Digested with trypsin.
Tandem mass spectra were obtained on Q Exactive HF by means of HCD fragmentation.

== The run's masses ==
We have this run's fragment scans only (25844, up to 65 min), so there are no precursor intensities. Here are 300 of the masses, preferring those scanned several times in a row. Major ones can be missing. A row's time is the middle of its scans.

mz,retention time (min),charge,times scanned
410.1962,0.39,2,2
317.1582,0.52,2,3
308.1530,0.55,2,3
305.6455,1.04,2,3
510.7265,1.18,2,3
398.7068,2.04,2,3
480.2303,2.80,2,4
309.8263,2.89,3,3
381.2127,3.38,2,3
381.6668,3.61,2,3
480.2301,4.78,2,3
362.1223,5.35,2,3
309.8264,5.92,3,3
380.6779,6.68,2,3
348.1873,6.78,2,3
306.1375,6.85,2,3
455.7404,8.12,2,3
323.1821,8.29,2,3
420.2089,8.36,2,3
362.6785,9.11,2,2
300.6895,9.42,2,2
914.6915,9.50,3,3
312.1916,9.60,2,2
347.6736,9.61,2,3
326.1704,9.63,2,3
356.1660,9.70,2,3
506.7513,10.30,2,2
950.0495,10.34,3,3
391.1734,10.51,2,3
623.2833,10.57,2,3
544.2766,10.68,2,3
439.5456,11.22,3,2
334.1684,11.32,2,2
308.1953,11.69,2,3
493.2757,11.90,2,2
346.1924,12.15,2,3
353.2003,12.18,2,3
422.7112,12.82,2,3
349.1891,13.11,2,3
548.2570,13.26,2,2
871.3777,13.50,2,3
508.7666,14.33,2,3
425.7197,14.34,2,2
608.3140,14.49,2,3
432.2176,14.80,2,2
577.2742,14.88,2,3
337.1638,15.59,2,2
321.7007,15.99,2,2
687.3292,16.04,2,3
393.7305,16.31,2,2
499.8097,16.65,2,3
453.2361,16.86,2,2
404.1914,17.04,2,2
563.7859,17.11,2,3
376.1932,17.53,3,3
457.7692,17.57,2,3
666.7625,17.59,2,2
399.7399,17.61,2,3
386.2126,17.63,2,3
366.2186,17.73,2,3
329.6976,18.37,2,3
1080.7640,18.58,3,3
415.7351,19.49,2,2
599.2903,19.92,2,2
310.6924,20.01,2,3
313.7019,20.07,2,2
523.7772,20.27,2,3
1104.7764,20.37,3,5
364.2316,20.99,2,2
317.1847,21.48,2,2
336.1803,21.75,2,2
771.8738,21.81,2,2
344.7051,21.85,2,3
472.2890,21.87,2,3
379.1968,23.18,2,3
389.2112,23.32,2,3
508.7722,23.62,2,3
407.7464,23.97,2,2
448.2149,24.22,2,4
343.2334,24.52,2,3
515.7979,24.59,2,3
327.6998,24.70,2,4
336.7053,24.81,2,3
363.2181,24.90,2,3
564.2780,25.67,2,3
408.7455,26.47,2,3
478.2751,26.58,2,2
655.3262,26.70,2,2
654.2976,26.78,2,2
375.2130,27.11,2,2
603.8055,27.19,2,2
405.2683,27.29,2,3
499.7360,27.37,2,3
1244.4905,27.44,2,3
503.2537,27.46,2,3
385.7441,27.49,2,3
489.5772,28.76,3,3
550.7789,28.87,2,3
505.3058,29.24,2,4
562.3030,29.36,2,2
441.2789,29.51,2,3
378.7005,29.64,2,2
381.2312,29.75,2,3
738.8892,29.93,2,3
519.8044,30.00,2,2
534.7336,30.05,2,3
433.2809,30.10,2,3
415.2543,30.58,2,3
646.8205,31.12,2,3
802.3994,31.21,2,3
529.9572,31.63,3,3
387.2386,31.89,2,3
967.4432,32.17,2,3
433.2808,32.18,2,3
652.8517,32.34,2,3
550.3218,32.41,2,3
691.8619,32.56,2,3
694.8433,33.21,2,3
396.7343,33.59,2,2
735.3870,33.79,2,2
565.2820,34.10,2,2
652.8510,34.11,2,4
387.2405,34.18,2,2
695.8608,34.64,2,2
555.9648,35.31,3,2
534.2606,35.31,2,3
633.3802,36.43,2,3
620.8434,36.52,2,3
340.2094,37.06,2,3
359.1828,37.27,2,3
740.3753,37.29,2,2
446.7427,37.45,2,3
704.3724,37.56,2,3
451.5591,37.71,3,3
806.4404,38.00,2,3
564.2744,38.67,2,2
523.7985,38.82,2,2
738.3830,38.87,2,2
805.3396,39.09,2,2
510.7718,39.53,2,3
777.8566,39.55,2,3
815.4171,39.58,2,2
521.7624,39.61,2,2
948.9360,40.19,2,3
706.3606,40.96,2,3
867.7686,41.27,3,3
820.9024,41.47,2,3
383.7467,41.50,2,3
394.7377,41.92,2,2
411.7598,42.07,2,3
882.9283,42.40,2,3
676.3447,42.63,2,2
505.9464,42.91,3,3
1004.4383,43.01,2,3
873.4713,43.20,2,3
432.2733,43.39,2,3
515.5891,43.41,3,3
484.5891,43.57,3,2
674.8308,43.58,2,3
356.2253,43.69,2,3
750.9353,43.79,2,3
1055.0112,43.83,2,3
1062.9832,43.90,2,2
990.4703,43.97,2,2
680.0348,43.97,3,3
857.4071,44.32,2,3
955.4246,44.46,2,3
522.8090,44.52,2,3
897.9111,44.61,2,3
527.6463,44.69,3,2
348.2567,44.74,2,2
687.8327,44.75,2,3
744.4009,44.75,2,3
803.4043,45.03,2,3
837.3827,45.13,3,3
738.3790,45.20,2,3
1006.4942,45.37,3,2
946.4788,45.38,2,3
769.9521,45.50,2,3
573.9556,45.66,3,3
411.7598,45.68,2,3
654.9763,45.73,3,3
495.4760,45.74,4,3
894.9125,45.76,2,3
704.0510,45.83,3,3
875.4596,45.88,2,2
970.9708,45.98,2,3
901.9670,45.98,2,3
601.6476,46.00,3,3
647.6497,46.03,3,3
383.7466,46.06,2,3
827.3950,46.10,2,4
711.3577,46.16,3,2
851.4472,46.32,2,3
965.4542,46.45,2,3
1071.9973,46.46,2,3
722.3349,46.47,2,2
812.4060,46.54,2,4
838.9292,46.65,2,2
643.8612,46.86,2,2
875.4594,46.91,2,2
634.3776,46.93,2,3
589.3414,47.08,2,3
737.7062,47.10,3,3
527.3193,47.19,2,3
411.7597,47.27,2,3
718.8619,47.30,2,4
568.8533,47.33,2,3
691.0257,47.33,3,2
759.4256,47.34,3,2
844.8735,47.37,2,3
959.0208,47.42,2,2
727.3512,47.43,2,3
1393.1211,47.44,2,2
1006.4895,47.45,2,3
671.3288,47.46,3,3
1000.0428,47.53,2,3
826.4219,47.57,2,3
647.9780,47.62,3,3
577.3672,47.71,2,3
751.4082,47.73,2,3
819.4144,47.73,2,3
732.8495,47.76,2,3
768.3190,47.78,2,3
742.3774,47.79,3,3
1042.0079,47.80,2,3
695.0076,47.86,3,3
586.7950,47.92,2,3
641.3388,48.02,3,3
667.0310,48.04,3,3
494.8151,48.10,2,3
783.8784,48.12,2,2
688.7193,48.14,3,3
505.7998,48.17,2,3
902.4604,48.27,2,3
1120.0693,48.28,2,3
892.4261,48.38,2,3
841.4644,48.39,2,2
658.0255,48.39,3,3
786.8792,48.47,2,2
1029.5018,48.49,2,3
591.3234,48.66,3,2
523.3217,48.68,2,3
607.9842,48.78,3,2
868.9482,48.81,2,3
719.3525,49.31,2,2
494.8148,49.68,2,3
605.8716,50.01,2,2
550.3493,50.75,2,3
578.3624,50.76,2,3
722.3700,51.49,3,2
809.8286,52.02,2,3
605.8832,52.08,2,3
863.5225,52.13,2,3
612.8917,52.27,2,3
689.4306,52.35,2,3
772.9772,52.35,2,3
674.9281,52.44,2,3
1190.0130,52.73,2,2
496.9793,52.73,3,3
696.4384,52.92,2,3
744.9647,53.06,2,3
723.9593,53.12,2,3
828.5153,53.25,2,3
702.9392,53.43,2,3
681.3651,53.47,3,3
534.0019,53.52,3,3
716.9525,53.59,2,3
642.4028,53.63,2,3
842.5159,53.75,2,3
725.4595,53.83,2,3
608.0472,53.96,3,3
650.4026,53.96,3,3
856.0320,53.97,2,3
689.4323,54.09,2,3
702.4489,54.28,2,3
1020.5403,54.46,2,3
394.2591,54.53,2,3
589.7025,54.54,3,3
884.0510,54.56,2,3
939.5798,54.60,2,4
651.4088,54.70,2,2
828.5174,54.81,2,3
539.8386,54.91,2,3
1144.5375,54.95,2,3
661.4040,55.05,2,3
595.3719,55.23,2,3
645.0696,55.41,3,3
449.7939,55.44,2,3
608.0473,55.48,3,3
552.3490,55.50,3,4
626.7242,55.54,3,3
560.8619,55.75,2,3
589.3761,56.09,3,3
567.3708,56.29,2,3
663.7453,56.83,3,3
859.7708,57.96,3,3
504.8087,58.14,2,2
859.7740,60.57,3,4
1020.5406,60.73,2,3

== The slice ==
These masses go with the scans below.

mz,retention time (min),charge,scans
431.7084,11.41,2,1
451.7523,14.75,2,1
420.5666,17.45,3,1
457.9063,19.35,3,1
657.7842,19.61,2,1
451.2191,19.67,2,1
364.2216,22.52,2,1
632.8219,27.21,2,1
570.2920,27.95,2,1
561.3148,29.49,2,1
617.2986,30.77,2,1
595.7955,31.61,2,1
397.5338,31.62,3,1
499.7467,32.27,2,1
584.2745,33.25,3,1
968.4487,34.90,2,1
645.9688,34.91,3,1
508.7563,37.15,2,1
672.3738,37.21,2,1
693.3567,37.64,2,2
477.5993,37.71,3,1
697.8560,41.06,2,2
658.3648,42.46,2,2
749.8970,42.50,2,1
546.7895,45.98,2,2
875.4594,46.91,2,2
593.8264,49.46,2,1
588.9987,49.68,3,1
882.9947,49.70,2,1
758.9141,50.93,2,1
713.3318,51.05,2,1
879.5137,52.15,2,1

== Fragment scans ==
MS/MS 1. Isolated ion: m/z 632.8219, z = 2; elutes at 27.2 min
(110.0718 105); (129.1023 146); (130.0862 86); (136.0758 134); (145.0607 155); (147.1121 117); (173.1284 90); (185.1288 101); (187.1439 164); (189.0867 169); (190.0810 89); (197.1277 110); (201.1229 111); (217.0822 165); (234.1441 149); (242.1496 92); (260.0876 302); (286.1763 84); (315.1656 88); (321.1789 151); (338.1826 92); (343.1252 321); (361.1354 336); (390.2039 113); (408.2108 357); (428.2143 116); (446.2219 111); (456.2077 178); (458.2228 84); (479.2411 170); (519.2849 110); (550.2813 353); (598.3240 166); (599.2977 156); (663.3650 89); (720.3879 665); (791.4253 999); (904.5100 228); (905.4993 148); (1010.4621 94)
Proposed peptides:
1. SGDTLAGIAASSSK | 99%
Ion assignments: 129.1023 is y1-H2O+, 130.0862 is y1-NH3+, 145.0607 is b2+, 147.1121 is y1+, 185.1288 is int. LA, 189.0867 is int. DT-CO, 217.0822 is int. DT, 234.1441 is y2+, 242.1496 is int. LAG, 260.0876 is b3+, 286.1763 is int. TLA, 321.1789 is y3+, 343.1252 is b4-H2O+, 361.1354 is b4+, 390.2039 is y4-H2O+, 408.2108 is y4+, 456.2077 is b5-H2O+, 479.2411 is y5+, 550.2813 is y6+, 663.3650 is y7+, 720.3879 is y8+, 791.4253 is y9+, 904.5100 is y10+

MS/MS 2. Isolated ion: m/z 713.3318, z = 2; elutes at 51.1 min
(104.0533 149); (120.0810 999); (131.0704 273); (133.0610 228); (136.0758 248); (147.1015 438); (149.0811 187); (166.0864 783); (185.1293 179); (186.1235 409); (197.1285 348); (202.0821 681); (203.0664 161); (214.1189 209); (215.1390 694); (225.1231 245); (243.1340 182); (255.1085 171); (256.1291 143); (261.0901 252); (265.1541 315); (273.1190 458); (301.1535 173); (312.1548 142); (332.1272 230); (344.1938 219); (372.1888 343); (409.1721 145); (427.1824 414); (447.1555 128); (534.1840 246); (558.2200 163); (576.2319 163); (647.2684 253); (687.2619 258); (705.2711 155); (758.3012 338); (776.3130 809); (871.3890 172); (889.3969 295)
Proposed peptides:
1. ELSDMEAIASNVF | 99%
Ion assignments: 104.0533 is M immonium, 120.0810 is F immonium, 166.0864 is y1+, 185.1293 is int. AI, 186.1235 is int. NV-CO, 202.0821 is int. SN, 203.0664 is int. SD, 214.1189 is int. NV, 215.1390 is a2+, 225.1231 is b2-H2O+, 243.1340 is b2+, 255.1085 is int. ASN-H2O, 261.0901 is int. ME, 265.1541 is y2+, 273.1190 is int. ASN, 312.1548 is b3-H2O+, 332.1272 is int. MEA, 372.1888 is int. ASNV, 427.1824 is b4-H2O+, 447.1555 is int. DMEA, 558.2200 is b5-H2O+, 576.2319 is b5+, 687.2619 is b6-H2O+, 705.2711 is b6+, 758.3012 is b7-H2O+, 776.3130 is b7+, 871.3890 is b8-H2O+, 889.3969 is b8+

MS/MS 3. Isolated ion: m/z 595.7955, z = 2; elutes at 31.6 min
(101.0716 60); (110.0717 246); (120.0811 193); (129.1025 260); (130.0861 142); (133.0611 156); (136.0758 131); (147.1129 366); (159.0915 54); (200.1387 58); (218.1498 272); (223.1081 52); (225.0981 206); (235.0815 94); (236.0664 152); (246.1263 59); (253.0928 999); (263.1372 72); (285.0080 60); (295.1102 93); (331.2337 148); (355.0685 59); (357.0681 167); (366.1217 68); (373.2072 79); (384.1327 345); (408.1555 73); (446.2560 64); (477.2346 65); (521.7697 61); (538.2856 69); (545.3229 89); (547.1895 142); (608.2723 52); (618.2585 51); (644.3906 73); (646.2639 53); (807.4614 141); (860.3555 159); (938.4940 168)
Proposed peptides:
1. DHMYVVDIAK | 99%
Ion assignments: 110.0717 is H immonium, 129.1025 is y1-H2O+, 130.0861 is y1-NH3+, 136.0758 is Y immonium, 147.1129 is y1+, 200.1387 is y2-H2O+, 218.1498 is y2+, 225.0981 is a2+, 235.0815 is b2-H2O+, 253.0928 is b2+, 263.1372 is int. YV, 295.1102 is int. MY, 331.2337 is y3+, 366.1217 is b3-H2O+, 384.1327 is b3+, 446.2560 is y4+, 477.2346 is int. YVVD, 538.2856 is y9++, 545.3229 is y5+, 547.1895 is b4+, 644.3906 is y6+, 646.2639 is b5+, 807.4614 is y7+, 860.3555 is b7+, 938.4940 is y8+

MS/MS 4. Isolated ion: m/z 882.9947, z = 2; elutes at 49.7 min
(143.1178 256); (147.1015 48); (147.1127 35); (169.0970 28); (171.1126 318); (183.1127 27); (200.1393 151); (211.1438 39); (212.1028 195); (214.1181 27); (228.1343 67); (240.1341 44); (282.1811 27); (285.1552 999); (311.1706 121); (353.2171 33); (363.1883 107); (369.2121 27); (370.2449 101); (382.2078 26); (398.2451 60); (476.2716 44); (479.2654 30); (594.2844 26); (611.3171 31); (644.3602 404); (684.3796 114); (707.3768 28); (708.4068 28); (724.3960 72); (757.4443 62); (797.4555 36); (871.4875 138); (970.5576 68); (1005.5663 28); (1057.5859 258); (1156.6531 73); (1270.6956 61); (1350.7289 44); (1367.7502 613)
Proposed peptides:
1. GINLPNVSVNLPALSEK | 99%
Ion assignments: 143.1178 is a2+, 147.1127 is y1+, 169.0970 is int. PA, 171.1126 is b2+, 200.1393 is int. IN-CO, 211.1438 is int. LP, 212.1028 is int. PN, 214.1181 is int. NV, 228.1343 is int. IN, 282.1811 is int. LPA, 285.1552 is b3+, 311.1706 is int. PNV, 363.1883 is y3+, 369.2121 is int. PALS, 476.2716 is y4+, 611.3171 is int. PNVSVN, 644.3602 is y6+, 684.3796 is y13++, 708.4068 is b7+, 757.4443 is y7+, 871.4875 is y8+, 970.5576 is y9+, 1057.5859 is y10+, 1156.6531 is y11+, 1270.6956 is y12+, 1350.7289 is y13-NH3+, 1367.7502 is y13+

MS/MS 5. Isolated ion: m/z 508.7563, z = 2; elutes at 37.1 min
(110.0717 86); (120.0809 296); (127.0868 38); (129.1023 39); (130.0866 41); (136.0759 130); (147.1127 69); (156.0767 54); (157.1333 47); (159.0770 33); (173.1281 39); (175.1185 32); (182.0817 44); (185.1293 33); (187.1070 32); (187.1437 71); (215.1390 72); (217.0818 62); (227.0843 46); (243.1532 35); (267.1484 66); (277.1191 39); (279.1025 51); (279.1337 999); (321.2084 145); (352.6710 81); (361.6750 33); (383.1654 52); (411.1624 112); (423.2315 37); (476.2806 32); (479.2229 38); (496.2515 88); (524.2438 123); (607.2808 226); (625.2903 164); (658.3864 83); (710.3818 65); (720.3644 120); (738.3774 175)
Proposed peptides:
1. GTDHITLPY | 99%
Ion assignments: 110.0717 is H immonium, 136.0759 is Y immonium, 159.0770 is b2+, 182.0817 is y1+, 187.1437 is int. IT-CO, 215.1390 is int. IT, 217.0818 is int. TD, 279.1337 is y2+, 383.1654 is a4+, 411.1624 is b4+, 496.2515 is a5+, 524.2438 is b5+, 607.2808 is b6-H2O+, 625.2903 is b6+, 710.3818 is a7+, 720.3644 is b7-H2O+, 738.3774 is b7+

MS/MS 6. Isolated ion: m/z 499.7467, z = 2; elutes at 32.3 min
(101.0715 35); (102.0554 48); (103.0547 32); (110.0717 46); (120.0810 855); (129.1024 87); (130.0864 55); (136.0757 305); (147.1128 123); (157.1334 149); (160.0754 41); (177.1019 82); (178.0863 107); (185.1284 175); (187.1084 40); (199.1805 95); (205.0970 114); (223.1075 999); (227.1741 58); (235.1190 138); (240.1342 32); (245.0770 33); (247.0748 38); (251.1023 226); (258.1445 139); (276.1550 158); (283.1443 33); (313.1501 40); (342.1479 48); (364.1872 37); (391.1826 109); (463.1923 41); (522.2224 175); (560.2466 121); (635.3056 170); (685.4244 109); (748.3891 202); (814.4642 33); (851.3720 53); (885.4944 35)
Proposed peptides:
1. SYLIMDEK | 99%
Ion assignments: 102.0554 is E immonium, 129.1024 is y1-H2O+, 130.0864 is y1-NH3+, 136.0757 is Y immonium, 147.1128 is y1+, 199.1805 is int. LI-CO, 223.1075 is a2+, 227.1741 is int. LI, 245.0770 is int. DE, 247.0748 is int. MD, 251.1023 is b2+, 258.1445 is y2-H2O+, 276.1550 is y2+, 364.1872 is b3+, 391.1826 is y3+, 522.2224 is y4+, 635.3056 is y5+, 748.3891 is y6+

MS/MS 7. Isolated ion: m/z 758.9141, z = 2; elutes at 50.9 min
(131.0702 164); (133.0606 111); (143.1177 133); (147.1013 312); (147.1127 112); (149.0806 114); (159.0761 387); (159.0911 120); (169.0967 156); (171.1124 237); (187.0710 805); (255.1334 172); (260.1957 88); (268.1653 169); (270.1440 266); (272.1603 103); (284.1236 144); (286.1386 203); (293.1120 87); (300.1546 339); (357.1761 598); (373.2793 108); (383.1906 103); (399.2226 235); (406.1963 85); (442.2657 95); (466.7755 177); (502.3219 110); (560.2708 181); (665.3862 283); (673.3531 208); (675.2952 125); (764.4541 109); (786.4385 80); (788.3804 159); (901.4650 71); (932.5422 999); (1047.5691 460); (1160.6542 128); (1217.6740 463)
Proposed peptides:
1. DALGLDPAVYELLK | 99%
Ion assignments: 143.1177 is int. LG-CO, 147.1127 is y1+, 159.0761 is a2+, 169.0967 is int. PA, 171.1124 is int. LG, 187.0710 is b2+, 260.1957 is y2+, 268.1653 is int. PAV, 272.1603 is a3+, 284.1236 is int. DPA, 286.1386 is int. GLD, 293.1120 is int. YE, 300.1546 is b3+, 357.1761 is b4+, 373.2793 is y3+, 383.1906 is int. GLDP, 399.2226 is int. LGLD, 406.1963 is int. YEL, 466.7755 is y8++, 502.3219 is y4+, 560.2708 is int. PAVYE, 665.3862 is y5+, 673.3531 is int. PAVYEL, 764.4541 is y6+, 932.5422 is y8+, 1047.5691 is y9+, 1160.6542 is y10+, 1217.6740 is y11+

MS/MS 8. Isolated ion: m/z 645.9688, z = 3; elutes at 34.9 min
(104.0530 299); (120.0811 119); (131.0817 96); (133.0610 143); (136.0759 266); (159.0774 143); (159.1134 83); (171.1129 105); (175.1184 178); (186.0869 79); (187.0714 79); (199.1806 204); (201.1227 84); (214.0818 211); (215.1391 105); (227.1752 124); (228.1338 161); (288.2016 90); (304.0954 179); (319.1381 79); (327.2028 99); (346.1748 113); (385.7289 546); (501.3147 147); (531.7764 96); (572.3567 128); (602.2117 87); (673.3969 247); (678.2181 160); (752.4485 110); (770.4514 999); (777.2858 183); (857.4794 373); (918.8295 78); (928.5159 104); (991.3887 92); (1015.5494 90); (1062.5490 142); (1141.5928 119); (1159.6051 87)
Proposed peptides:
1. MGDADGMVSGSASPTANVLR | 99%
Ion assignments: 104.0530 is M immonium, 131.0817 is int. SA-CO, 159.0774 is int. SA, 175.1184 is y1+, 186.0869 is int. AN, 187.0714 is int. DA, 288.2016 is y2+, 304.0954 is b3+, 327.2028 is int. NVL, 385.7289 is y7++, 501.3147 is y4+, 572.3567 is y5+, 673.3969 is y6+, 678.2181 is b7+, 752.4485 is y7-H2O+, 770.4514 is y7+, 777.2858 is b8+, 857.4794 is y8+, 928.5159 is y9+, 1015.5494 is y10+, 1141.5928 is y12-H2O+, 1159.6051 is y12+

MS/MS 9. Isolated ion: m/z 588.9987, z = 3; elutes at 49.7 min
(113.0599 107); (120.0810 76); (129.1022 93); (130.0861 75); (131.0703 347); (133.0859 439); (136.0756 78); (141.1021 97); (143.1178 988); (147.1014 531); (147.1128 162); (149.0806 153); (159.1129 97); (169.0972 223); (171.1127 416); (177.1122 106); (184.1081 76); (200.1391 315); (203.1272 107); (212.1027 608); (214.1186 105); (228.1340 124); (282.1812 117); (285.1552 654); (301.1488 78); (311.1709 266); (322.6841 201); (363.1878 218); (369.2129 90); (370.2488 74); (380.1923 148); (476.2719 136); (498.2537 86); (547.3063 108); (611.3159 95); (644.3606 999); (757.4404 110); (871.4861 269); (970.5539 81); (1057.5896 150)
The same neutral mass as scan 4, in a different charge state and at about the same time. Recurring here: scan 4's y1+, y3+, y4+, y6+, y7+, y8+, y9+ and y10+.
Proposed peptides:
1. GINLPNVSVNLPALSEK | 99%
Ion assignments: 129.1022 is y1-H2O+, 130.0861 is y1-NH3+, 141.1021 is int. PA-CO, 143.1178 is a2+, 147.1128 is y1+, 169.0972 is int. PA, 171.1127 is b2+, 184.1081 is int. PN-CO, 200.1391 is int. IN-CO, 212.1027 is int. PN, 214.1186 is int. NV, 228.1340 is int. IN, 282.1812 is int. LPA, 285.1552 is b3+, 301.1488 is int. NVS, 311.1709 is int. PNV, 322.6841 is y6++, 363.1878 is y3+, 369.2129 is int. PALS, 476.2719 is y4+, 498.2537 is int. PALSE, 547.3063 is y5+, 611.3159 is int. PNVSVN, 644.3606 is y6+, 757.4404 is y7+, 871.4861 is y8+, 970.5539 is y9+, 1057.5896 is y10+

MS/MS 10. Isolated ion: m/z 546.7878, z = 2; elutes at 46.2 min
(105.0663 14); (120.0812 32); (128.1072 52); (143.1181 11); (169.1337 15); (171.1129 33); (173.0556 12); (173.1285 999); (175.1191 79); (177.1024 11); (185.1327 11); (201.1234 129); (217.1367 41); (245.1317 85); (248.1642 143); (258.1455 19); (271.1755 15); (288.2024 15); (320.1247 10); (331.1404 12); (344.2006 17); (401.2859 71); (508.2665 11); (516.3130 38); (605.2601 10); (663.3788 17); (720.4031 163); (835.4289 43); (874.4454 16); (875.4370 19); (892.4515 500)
Proposed peptides:
1. SIGDGFDLIR | 99%
Ion assignments: 120.0812 is F immonium, 143.1181 is int. IG-CO, 171.1129 is int. IG, 173.0556 is int. GD, 173.1285 is a2+, 175.1191 is y1+, 201.1234 is b2+, 258.1455 is b3+, 271.1755 is y2-NH3+, 288.2024 is y2+, 320.1247 is int. DGF, 401.2859 is y3+, 516.3130 is y4+, 663.3788 is y5+, 720.4031 is y6+, 835.4289 is y7+, 874.4454 is y8-H2O+, 892.4515 is y8+

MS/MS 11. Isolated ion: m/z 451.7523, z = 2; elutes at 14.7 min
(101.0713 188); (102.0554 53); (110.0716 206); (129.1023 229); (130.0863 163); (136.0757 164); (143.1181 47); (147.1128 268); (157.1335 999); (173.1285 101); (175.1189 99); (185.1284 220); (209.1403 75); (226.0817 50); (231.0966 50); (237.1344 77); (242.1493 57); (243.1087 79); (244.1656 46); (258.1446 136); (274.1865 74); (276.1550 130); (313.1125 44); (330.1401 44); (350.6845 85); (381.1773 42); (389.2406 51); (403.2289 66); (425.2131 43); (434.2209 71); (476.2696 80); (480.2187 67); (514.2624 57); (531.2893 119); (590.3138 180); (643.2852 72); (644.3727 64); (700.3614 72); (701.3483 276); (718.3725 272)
Proposed peptides:
1. ALQNSIEK | 99%
Ion assignments: 101.0713 is Q immonium, 102.0554 is E immonium, 129.1023 is y1-H2O+, 130.0863 is y1-NH3+, 147.1128 is y1+, 157.1335 is a2+, 185.1284 is b2+, 242.1493 is int. LQ, 243.1087 is int. QN, 258.1446 is y2-H2O+, 276.1550 is y2+, 330.1401 is int. QNS, 350.6845 is y6-H2O++, 389.2406 is y3+, 476.2696 is y4+, 514.2624 is b5+, 590.3138 is y5+, 700.3614 is y6-H2O+, 701.3483 is y6-NH3+, 718.3725 is y6+

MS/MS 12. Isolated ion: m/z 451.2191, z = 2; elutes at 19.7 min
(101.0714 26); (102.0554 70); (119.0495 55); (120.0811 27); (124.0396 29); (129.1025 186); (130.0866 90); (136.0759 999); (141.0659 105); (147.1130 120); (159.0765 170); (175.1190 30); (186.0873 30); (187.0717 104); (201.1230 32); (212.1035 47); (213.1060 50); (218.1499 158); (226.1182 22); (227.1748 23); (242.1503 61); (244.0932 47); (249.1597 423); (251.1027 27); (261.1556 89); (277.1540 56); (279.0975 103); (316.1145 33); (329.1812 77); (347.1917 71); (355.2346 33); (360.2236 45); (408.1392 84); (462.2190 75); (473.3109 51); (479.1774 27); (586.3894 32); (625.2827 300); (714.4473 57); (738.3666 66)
Proposed peptides:
1. YIYDEAK | 99%
Ion assignments: 102.0554 is E immonium, 129.1025 is y1-H2O+, 130.0866 is y1-NH3+, 136.0759 is Y immonium, 147.1130 is y1+, 201.1230 is y2-NH3+, 218.1499 is y2+, 249.1597 is a2+, 251.1027 is int. YD-CO, 277.1540 is b2+, 279.0975 is int. YD, 316.1145 is int. DEA, 329.1812 is y3-H2O+, 347.1917 is y3+, 408.1392 is int. YDE, 462.2190 is y4+, 479.1774 is int. YDEA, 625.2827 is y5+, 738.3666 is y6+

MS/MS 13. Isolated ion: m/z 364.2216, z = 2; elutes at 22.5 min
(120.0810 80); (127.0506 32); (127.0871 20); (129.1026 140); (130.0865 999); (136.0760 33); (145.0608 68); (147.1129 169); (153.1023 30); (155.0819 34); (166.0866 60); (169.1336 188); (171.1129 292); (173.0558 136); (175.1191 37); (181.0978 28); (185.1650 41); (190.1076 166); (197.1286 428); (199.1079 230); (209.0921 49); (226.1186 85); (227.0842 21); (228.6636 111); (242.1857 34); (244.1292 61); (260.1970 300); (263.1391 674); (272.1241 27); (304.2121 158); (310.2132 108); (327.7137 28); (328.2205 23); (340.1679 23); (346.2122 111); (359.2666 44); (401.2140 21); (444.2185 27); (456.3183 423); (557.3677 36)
Proposed peptides:
1. DGVPVIK | 98%
Ion assignments: 129.1026 is y1-H2O+, 130.0865 is y1-NH3+, 145.0608 is a2+, 147.1129 is y1+, 169.1336 is int. VP-CO, 173.0558 is b2+, 197.1286 is int. VP, 228.6636 is y4++, 242.1857 is y2-H2O+, 244.1292 is a3+, 260.1970 is y2+, 272.1241 is b3+, 310.2132 is int. PVI, 359.2666 is y3+, 456.3183 is y4+

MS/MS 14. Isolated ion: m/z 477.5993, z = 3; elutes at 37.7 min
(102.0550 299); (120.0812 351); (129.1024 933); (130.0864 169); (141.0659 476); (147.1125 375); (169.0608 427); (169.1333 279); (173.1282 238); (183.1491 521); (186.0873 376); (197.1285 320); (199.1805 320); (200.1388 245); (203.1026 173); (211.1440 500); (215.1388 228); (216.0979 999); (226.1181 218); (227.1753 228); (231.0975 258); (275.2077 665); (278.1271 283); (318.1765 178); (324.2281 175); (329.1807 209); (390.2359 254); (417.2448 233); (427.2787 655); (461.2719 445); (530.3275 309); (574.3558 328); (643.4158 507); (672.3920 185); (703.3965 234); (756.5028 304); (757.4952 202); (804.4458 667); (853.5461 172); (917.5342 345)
Proposed peptides:
1. ANTNILTEIADKK | 99%
Ion assignments: 102.0550 is E immonium, 129.1024 is y1-H2O+, 130.0864 is y1-NH3+, 147.1125 is y1+, 169.0608 is b2-NH3+, 186.0873 is b2+, 275.2077 is y2+, 329.1807 is int. TNI, 390.2359 is y3+, 461.2719 is y4+, 574.3558 is y5+, 703.3965 is y6+, 804.4458 is y7+, 917.5342 is y8+

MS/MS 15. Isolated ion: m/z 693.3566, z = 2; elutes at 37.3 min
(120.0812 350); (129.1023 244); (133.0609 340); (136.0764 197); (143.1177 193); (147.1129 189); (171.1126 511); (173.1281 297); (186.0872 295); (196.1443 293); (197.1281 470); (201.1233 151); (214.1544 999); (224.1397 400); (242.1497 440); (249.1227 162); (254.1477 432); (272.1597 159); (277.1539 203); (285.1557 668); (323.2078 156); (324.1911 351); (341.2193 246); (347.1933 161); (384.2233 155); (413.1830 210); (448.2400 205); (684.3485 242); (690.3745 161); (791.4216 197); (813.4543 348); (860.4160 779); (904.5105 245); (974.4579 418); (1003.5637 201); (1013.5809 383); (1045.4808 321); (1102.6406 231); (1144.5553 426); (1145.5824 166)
Proposed peptides:
1. QLVANPWETAEK | 99%
Ion assignments: 129.1023 is y1-H2O+, 143.1177 is int. VA-CO, 147.1129 is y1+, 171.1126 is int. VA, 186.0872 is int. AN, 214.1544 is a2+, 224.1397 is b2-H2O+, 242.1497 is b2+, 285.1557 is int. VAN, 323.2078 is b3-H2O+, 324.1911 is b3-NH3+, 341.2193 is b3+, 347.1933 is y3+, 413.1830 is int. PWE, 448.2400 is y4+, 684.3485 is precursor-H2O++, 791.4216 is b7-H2O+, 860.4160 is y7+, 974.4579 is y8+, 1144.5553 is y10+

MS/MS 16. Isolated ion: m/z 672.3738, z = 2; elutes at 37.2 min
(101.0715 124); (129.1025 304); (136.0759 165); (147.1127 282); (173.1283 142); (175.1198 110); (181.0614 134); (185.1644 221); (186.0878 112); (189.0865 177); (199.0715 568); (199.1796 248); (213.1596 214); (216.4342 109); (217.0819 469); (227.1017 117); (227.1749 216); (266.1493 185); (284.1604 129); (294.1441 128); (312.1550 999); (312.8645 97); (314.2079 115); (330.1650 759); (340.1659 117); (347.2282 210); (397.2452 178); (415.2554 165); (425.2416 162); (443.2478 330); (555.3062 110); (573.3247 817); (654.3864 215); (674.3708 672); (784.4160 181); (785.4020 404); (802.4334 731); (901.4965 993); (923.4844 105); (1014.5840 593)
Proposed peptides:
1. ESLLVQTPESLK | 99%
Ion assignments: 101.0715 is Q immonium, 129.1025 is y1-H2O+, 147.1127 is y1+, 185.1644 is int. LV-CO, 189.0865 is a2+, 199.0715 is b2-H2O+, 199.1796 is int. LL-CO, 213.1596 is int. LV, 217.0819 is b2+, 227.1017 is int. PE, 227.1749 is int. LL, 312.1550 is b3-H2O+, 314.2079 is int. SLL, 330.1650 is b3+, 347.2282 is y3+, 415.2554 is a4+, 425.2416 is b4-H2O+, 443.2478 is b4+, 573.3247 is y5+, 674.3708 is y6+, 784.4160 is y7-H2O+, 785.4020 is y7-NH3+, 802.4334 is y7+, 901.4965 is y8+, 1014.5840 is y9+

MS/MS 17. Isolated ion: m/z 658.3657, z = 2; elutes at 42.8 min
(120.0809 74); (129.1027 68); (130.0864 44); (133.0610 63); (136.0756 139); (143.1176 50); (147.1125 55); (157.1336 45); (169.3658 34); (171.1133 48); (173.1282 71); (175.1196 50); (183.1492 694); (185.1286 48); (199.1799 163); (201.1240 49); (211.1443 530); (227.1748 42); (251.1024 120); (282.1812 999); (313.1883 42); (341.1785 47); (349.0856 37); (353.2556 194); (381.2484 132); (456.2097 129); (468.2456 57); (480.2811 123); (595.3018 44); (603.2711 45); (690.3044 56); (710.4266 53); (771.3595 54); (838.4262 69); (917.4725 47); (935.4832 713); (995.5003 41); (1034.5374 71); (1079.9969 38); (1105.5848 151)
Proposed peptides:
1. PIAVPSGVDFSVK | 99%
Ion assignments: 120.0809 is F immonium, 129.1027 is y1-H2O+, 130.0864 is y1-NH3+, 143.1176 is int. AV-CO, 147.1125 is y1+, 157.1336 is int. IA-CO, 171.1133 is int. AV, 183.1492 is a2+, 185.1286 is int. IA, 211.1443 is b2+, 282.1812 is b3+, 341.1785 is int. VPSG, 353.2556 is a4+, 381.2484 is b4+, 456.2097 is int. PSGVD, 468.2456 is y9++, 480.2811 is y4+, 595.3018 is y5+, 838.4262 is y8+, 917.4725 is y9-H2O+, 935.4832 is y9+, 1034.5374 is y10+, 1105.5848 is y11+

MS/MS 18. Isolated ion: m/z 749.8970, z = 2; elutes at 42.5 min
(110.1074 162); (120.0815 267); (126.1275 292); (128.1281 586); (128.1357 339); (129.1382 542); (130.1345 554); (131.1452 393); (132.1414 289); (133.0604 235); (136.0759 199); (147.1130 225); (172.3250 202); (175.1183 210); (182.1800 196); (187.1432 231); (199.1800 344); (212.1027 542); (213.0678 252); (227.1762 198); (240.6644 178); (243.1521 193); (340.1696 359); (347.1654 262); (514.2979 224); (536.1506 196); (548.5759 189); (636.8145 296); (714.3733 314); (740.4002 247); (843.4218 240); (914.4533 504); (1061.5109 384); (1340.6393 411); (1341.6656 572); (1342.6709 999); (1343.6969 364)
Proposed peptides:
1. IIPNFAEEAPIER | 95%
Ion assignments: 120.0815 is F immonium, 175.1183 is y1+, 199.1800 is a2+, 227.1762 is b2+, 514.2979 is y4+, 636.8145 is y11++, 714.3733 is y6+, 843.4218 is y7+, 914.4533 is b8+, 1061.5109 is y9+

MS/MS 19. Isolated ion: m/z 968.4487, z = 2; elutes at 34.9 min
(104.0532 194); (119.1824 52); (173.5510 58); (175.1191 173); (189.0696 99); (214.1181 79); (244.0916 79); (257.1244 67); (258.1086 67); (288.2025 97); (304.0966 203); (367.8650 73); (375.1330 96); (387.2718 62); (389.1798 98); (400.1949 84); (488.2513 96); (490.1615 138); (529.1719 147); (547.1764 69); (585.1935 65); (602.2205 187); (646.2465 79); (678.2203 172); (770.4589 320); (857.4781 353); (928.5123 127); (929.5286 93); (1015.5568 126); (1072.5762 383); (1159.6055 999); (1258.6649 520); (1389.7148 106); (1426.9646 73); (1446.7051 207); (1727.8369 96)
The same neutral mass as scan 8, in a different charge state and at about the same time. The peaks in common include scan 8's b7+, y1+, y2+, y7+, y8+, y9+, y10+ and y12+.
Proposed peptides:
1. MGDADGMVSGSASPTANVLR | 99%
Ion assignments: 104.0532 is M immonium, 175.1191 is y1+, 189.0696 is b2+, 214.1181 is int. NV, 244.0916 is int. GDA, 288.2025 is y2+, 304.0966 is b3+, 375.1330 is b4+, 387.2718 is y3+, 490.1615 is b5+, 529.1719 is b6-H2O+, 547.1764 is b6+, 678.2203 is b7+, 770.4589 is y7+, 857.4781 is y8+, 928.5123 is y9+, 1015.5568 is y10+, 1072.5762 is y11+, 1159.6055 is y12+, 1258.6649 is y13+, 1389.7148 is y14+

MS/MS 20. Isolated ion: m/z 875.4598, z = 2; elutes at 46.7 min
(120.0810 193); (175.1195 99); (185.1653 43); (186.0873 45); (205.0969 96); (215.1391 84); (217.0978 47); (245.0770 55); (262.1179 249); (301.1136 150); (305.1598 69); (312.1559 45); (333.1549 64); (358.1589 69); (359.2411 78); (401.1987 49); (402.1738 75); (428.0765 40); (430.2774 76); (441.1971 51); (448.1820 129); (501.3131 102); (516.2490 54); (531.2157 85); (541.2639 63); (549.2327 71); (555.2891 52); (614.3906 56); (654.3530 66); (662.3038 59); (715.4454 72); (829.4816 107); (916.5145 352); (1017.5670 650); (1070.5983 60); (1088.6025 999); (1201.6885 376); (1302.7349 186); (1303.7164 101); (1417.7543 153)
Proposed peptides:
1. FGGADTLATSNTIAAAIR | 99%
Ion assignments: 120.0810 is F immonium, 175.1195 is y1+, 186.0873 is int. GGA, 205.0969 is b2+, 215.1391 is int. TL, 262.1179 is b3+, 301.1136 is int. GGAD, 305.1598 is a4+, 333.1549 is b4+, 359.2411 is y3+, 430.2774 is y4+, 448.1820 is b5+, 501.3131 is y5+, 531.2157 is b6-H2O+, 549.2327 is b6+, 715.4454 is y7+, 829.4816 is y8+, 916.5145 is y9+, 1017.5670 is y10+, 1070.5983 is y11-H2O+, 1088.6025 is y11+, 1201.6885 is y12+, 1302.7349 is y13+, 1417.7543 is y14+

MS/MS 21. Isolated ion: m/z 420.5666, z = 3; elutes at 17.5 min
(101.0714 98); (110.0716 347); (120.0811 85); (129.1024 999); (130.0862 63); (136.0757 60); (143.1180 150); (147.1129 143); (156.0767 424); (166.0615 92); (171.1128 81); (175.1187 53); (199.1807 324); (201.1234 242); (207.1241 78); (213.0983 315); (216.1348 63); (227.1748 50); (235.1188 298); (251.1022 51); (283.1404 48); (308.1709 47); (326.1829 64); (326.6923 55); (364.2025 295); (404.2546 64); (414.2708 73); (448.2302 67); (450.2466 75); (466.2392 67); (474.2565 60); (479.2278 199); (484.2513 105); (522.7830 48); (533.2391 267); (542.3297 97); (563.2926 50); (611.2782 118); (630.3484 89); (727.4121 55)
Proposed peptides:
1. SKPHVNIGTIGH | 99%
Ion assignments: 110.0716 is H immonium, 156.0767 is y1+, 213.0983 is y2+, 216.1348 is b2+, 308.1709 is y3-H2O+, 326.1829 is y3+, 448.2302 is int. PHVN, 450.2466 is b4+, 466.2392 is y5-H2O+, 474.2565 is y9++, 484.2513 is y5+, 522.7830 is y10++, 630.3484 is precursor++

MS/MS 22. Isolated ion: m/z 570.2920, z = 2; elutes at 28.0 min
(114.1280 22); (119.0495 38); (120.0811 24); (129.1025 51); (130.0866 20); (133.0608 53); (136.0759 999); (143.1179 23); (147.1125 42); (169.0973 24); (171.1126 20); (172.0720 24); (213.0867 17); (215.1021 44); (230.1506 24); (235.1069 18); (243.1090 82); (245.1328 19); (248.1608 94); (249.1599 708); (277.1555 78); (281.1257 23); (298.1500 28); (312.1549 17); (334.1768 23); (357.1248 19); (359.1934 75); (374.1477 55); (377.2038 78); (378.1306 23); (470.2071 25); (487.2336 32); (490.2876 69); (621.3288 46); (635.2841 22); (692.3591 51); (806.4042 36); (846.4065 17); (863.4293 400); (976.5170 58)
Proposed peptides:
1. YIGNAMIETK | 99%
Ion assignments: 129.1025 is y1-H2O+, 130.0866 is y1-NH3+, 136.0759 is Y immonium, 143.1179 is int. IG-CO, 147.1125 is y1+, 171.1126 is int. IG, 172.0720 is int. GN, 230.1506 is y2-H2O+, 243.1090 is int. GNA, 245.1328 is int. MI, 248.1608 is y2+, 249.1599 is a2+, 277.1555 is b2+, 334.1768 is b3+, 359.1934 is y3-H2O+, 374.1477 is int. GNAM, 377.2038 is y3+, 490.2876 is y4+, 621.3288 is y5+, 692.3591 is y6+, 806.4042 is y7+, 846.4065 is y8-NH3+, 863.4293 is y8+, 976.5170 is y9+

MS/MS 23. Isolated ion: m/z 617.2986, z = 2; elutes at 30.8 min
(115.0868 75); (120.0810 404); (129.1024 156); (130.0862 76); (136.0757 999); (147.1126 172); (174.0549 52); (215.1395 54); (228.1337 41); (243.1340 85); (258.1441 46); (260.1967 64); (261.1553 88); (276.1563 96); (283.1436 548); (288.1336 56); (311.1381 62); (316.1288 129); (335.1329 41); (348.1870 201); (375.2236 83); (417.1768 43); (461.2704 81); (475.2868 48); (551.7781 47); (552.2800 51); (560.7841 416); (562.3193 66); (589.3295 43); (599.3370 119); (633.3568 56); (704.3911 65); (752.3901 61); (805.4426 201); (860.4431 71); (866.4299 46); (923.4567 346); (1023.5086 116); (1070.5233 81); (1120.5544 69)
Proposed peptides:
1. YFGNYQISGGK | 99%
Ion assignments: 120.0810 is F immonium, 129.1024 is y1-H2O+, 130.0862 is y1-NH3+, 136.0757 is Y immonium, 147.1126 is y1+, 258.1441 is int. ISG, 261.1553 is y3+, 283.1436 is a2+, 311.1381 is b2+, 335.1329 is int. GNY, 348.1870 is y4+, 461.2704 is y5+, 589.3295 is y6+, 752.3901 is y7+, 866.4299 is y8+, 923.4567 is y9+, 1070.5233 is y10+

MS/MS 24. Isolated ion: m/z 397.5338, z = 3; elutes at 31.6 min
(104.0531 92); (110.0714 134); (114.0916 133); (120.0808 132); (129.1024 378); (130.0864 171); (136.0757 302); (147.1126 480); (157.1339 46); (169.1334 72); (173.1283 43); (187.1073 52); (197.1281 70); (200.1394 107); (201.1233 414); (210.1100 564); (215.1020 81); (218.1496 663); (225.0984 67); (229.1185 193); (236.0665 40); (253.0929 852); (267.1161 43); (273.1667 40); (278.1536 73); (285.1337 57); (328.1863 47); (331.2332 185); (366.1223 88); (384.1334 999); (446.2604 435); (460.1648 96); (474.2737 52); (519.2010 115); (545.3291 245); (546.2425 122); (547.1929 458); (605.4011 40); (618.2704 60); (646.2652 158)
The same neutral mass as scan 3, in a different charge state and at about the same time. Shared peaks include scan 3's b3+, b4+, b5+, y1+, y2+, y3+, y4+ and y5+.
Proposed peptides:
1. DHMYVVDIAK | 99%
Ion assignments: 104.0531 is M immonium, 110.0714 is H immonium, 129.1024 is y1-H2O+, 130.0864 is y1-NH3+, 136.0757 is Y immonium, 147.1126 is y1+, 187.1073 is int. VD-CO, 200.1394 is y2-H2O+, 201.1233 is y2-NH3+, 215.1020 is int. VD, 218.1496 is y2+, 225.0984 is a2+, 229.1185 is int. DI, 253.0929 is b2+, 273.1667 is y5++, 328.1863 is int. VDI, 331.2332 is y3+, 366.1223 is b3-H2O+, 384.1334 is b3+, 446.2604 is y4+, 519.2010 is a4+, 545.3291 is y5+, 547.1929 is b4+, 618.2704 is a5+, 646.2652 is b5+

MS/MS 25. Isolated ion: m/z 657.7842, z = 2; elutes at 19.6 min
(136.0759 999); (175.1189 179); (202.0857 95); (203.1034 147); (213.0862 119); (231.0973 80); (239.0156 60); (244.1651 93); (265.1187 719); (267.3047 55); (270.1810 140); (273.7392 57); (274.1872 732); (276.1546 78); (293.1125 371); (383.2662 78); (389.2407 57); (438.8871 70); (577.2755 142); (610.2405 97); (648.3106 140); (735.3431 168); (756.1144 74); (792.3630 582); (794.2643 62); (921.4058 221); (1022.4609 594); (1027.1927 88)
Proposed peptides:
1. YETEGSAGMDVR | 99%
Ion assignments: 136.0759 is Y immonium, 175.1189 is y1+, 203.1034 is int. ET-CO, 213.0862 is int. ET-H2O, 231.0973 is int. ET, 265.1187 is a2+, 274.1872 is y2+, 293.1125 is b2+, 577.2755 is y5+, 648.3106 is y6+, 735.3431 is y7+, 792.3630 is y8+, 921.4058 is y9+, 1022.4609 is y10+

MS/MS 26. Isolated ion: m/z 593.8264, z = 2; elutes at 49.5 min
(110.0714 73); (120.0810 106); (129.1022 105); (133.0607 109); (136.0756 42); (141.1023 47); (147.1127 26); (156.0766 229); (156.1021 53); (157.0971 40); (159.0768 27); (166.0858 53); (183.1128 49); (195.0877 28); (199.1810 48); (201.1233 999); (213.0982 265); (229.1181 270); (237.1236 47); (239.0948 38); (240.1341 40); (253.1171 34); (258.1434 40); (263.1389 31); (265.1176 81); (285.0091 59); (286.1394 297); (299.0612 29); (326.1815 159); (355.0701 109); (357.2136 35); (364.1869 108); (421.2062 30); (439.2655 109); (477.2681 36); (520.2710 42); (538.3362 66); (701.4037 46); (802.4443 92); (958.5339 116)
Proposed peptides:
1. DIGVTYVILGH | 99%
Ion assignments: 110.0714 is H immonium, 129.1022 is int. GV-CO, 136.0756 is Y immonium, 156.0766 is y1+, 157.0971 is int. GV, 195.0877 is y2-H2O+, 201.1233 is a2+, 213.0982 is y2+, 229.1181 is b2+, 237.1236 is int. TY-CO, 258.1434 is a3+, 263.1389 is int. YV, 265.1176 is int. TY, 286.1394 is b3+, 326.1815 is y3+, 364.1869 is int. VTY, 421.2062 is int. GVTY, 439.2655 is y4+, 477.2681 is int. TYVI, 538.3362 is y5+, 701.4037 is y6+, 802.4443 is y7+, 958.5339 is y9+

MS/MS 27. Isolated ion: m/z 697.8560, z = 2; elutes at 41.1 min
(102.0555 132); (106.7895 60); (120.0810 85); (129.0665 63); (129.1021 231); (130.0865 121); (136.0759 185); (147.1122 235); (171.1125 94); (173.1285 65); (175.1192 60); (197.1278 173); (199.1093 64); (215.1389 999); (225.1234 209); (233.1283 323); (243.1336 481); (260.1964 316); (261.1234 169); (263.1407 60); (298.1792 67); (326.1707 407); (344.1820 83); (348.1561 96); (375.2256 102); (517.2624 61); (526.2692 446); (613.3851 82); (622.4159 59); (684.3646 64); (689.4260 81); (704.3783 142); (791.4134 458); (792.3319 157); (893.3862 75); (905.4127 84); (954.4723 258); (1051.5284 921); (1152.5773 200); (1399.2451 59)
Proposed peptides:
1. EITPYSSLEDIK | 99%
Ion assignments: 102.0555 is a1+, 129.1021 is y1-H2O+, 130.0865 is y1-NH3+, 136.0759 is Y immonium, 147.1122 is y1+, 171.1125 is int. TP-CO, 199.1093 is int. TP, 215.1389 is a2+, 225.1234 is b2-H2O+, 233.1283 is int. PY-CO, 243.1336 is b2+, 260.1964 is y2+, 261.1234 is int. PY, 326.1707 is b3-H2O+, 344.1820 is b3+, 348.1561 is int. PYS, 375.2256 is y3+, 517.2624 is y9-H2O++, 526.2692 is y9++, 704.3783 is y6+, 791.4134 is y7+, 954.4723 is y8+, 1051.5284 is y9+, 1152.5773 is y10+

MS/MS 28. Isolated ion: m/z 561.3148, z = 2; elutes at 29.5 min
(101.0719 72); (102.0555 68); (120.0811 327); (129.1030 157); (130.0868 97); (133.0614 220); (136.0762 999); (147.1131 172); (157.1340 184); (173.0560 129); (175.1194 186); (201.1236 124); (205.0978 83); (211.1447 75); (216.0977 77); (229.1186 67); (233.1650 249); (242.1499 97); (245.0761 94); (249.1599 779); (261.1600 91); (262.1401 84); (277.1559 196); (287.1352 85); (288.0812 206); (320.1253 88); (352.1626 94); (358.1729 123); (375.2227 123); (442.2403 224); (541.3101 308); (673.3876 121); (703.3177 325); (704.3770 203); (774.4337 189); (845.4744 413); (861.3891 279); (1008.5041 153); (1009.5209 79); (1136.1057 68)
Proposed peptides:
1. IYATGQILDK | 99%
Ion assignments: 101.0719 is Q immonium, 129.1030 is y1-H2O+, 130.0868 is y1-NH3+, 136.0762 is Y immonium, 147.1131 is y1+, 201.1236 is int. LD-CO, 229.1186 is int. LD, 242.1499 is int. QI, 249.1599 is a2+, 262.1401 is y2+, 277.1559 is b2+, 287.1352 is int. TGQ, 358.1729 is int. ATGQ, 375.2227 is y3+, 673.3876 is y6+, 774.4337 is y7+, 845.4744 is y8+

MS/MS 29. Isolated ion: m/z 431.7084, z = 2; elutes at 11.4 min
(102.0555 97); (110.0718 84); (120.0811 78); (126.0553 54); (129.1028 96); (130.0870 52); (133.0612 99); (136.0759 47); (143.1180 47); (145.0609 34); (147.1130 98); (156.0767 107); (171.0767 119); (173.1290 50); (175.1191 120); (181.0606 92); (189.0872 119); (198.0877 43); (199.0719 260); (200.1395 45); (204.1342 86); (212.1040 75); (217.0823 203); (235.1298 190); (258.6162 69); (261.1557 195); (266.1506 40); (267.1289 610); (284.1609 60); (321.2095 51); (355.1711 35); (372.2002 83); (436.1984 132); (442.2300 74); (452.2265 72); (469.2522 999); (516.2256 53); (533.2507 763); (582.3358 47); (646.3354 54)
Proposed peptides:
1. ESIPNM(ox)R | 95%
Ion assignments: 102.0555 is a1+, 175.1191 is y1+, 189.0872 is a2+, 199.0719 is b2-H2O+, 212.1040 is int. PN, 217.0823 is b2+, 235.1298 is y4-CH4SO++, 258.6162 is y4-NH3++, 267.1289 is y4++, 372.2002 is y3-CH4SO+, 436.1984 is y3+, 469.2522 is y4-CH4SO+, 516.2256 is y4-NH3+, 533.2507 is y4+, 582.3358 is y5-CH4SO+, 646.3354 is y5+

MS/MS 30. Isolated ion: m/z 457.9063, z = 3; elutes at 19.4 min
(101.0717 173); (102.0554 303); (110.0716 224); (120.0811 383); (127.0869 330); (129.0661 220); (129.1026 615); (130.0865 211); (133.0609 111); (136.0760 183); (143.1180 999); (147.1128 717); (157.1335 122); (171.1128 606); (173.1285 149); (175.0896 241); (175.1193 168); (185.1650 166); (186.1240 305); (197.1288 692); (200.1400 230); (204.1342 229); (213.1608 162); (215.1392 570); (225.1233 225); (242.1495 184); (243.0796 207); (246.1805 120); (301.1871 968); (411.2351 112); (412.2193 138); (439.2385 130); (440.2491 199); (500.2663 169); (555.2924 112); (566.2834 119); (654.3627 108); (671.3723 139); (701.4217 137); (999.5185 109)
Proposed peptides:
1. GLAMGTASHAVGTAK | 90%
Ion assignments: 110.0716 is H immonium, 129.1026 is y1-H2O+, 130.0865 is y1-NH3+, 143.1180 is a2+, 147.1128 is y1+, 171.1128 is b2+, 200.1400 is y2-H2O+, 242.1495 is b3+, 301.1871 is y3-H2O+, 412.2193 is y9-H2O++, 500.2663 is y11++, 999.5185 is y11+

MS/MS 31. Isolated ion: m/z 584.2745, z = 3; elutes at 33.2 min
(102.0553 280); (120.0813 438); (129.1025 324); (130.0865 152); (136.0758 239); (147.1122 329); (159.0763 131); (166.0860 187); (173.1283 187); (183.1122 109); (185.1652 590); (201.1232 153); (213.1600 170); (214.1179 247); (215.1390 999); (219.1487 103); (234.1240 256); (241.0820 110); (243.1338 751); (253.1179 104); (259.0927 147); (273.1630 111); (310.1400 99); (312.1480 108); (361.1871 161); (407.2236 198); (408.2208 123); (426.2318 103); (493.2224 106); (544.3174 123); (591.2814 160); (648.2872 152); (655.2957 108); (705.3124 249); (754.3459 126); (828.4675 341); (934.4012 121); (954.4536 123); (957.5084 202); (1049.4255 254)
Proposed peptides:
1. LEVNFVDGHM(ox)EGPYK | 99%
Ion assignments: 102.0553 is E immonium, 120.0813 is F immonium, 129.1025 is y1-H2O+, 130.0865 is y1-NH3+, 136.0758 is Y immonium, 147.1122 is y1+, 214.1179 is int. VN, 215.1390 is a2+, 243.1338 is b2+, 361.1871 is int. VNF, 407.2236 is y3+, 648.2872 is y11++, 705.3124 is y12++, 934.4012 is y8+, 1049.4255 is y9+

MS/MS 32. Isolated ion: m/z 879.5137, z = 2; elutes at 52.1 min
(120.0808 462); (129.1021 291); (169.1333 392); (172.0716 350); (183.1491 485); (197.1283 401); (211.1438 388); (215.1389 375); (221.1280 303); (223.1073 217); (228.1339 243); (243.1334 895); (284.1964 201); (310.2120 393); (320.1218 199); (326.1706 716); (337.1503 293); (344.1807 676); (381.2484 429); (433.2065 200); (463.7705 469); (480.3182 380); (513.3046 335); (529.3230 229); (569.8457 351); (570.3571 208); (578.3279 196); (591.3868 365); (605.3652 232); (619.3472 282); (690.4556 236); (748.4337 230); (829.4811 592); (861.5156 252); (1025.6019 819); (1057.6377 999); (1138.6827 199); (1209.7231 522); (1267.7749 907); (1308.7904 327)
Proposed peptides:
1. KIETFPLPVIAVINGF | 99%
Ion assignments: 120.0808 is F immonium, 223.1073 is y2+, 284.1964 is int. VIA, 310.2120 is int. LPV, 320.1218 is y3-NH3+, 326.1706 is int. IET-H2O, 337.1503 is y3+, 344.1807 is int. IET, 381.2484 is int. PVIA, 433.2065 is y4-NH3+, 463.7705 is b8++, 480.3182 is int. PVIAV, 513.3046 is b9++, 569.8457 is b10++, 591.3868 is int. PLPVIA, 605.3652 is b11++, 619.3472 is b5+, 829.4811 is b7+, 1025.6019 is b9+, 1138.6827 is b10+, 1209.7231 is b11+, 1308.7904 is b12+

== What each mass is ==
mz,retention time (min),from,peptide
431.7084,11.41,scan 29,ESIPNM(ox)R
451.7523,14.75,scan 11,ALQNSIEK
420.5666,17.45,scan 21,SKPHVNIGTIGH
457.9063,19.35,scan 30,GLAMGTASHAVGTAK
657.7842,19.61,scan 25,YETEGSAGMDVR
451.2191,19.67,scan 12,YIYDEAK
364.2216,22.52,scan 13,DGVPVIK
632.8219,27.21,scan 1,SGDTLAGIAASSSK
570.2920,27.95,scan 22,YIGNAMIETK
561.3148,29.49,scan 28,IYATGQILDK
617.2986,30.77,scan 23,YFGNYQISGGK
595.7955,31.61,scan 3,DHMYVVDIAK
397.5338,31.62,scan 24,DHMYVVDIAK
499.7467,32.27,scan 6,SYLIMDEK
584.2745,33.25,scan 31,LEVNFVDGHM(ox)EGPYK
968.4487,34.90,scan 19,MGDADGMVSGSASPTANVLR
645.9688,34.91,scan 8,MGDADGMVSGSASPTANVLR
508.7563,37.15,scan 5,GTDHITLPY
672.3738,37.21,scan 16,ESLLVQTPESLK
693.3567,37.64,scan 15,QLVANPWETAEK
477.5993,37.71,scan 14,ANTNILTEIADKK
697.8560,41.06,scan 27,EITPYSSLEDIK
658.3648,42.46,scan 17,PIAVPSGVDFSVK
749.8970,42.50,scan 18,IIPNFAEEAPIER
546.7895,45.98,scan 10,SIGDGFDLIR
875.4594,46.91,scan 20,FGGADTLATSNTIAAAIR
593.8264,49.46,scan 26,DIGVTYVILGH
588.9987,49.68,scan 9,GINLPNVSVNLPALSEK
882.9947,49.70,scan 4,GINLPNVSVNLPALSEK
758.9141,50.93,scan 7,DALGLDPAVYELLK
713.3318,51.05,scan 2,ELSDMEAIASNVF
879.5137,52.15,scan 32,KIETFPLPVIAVINGF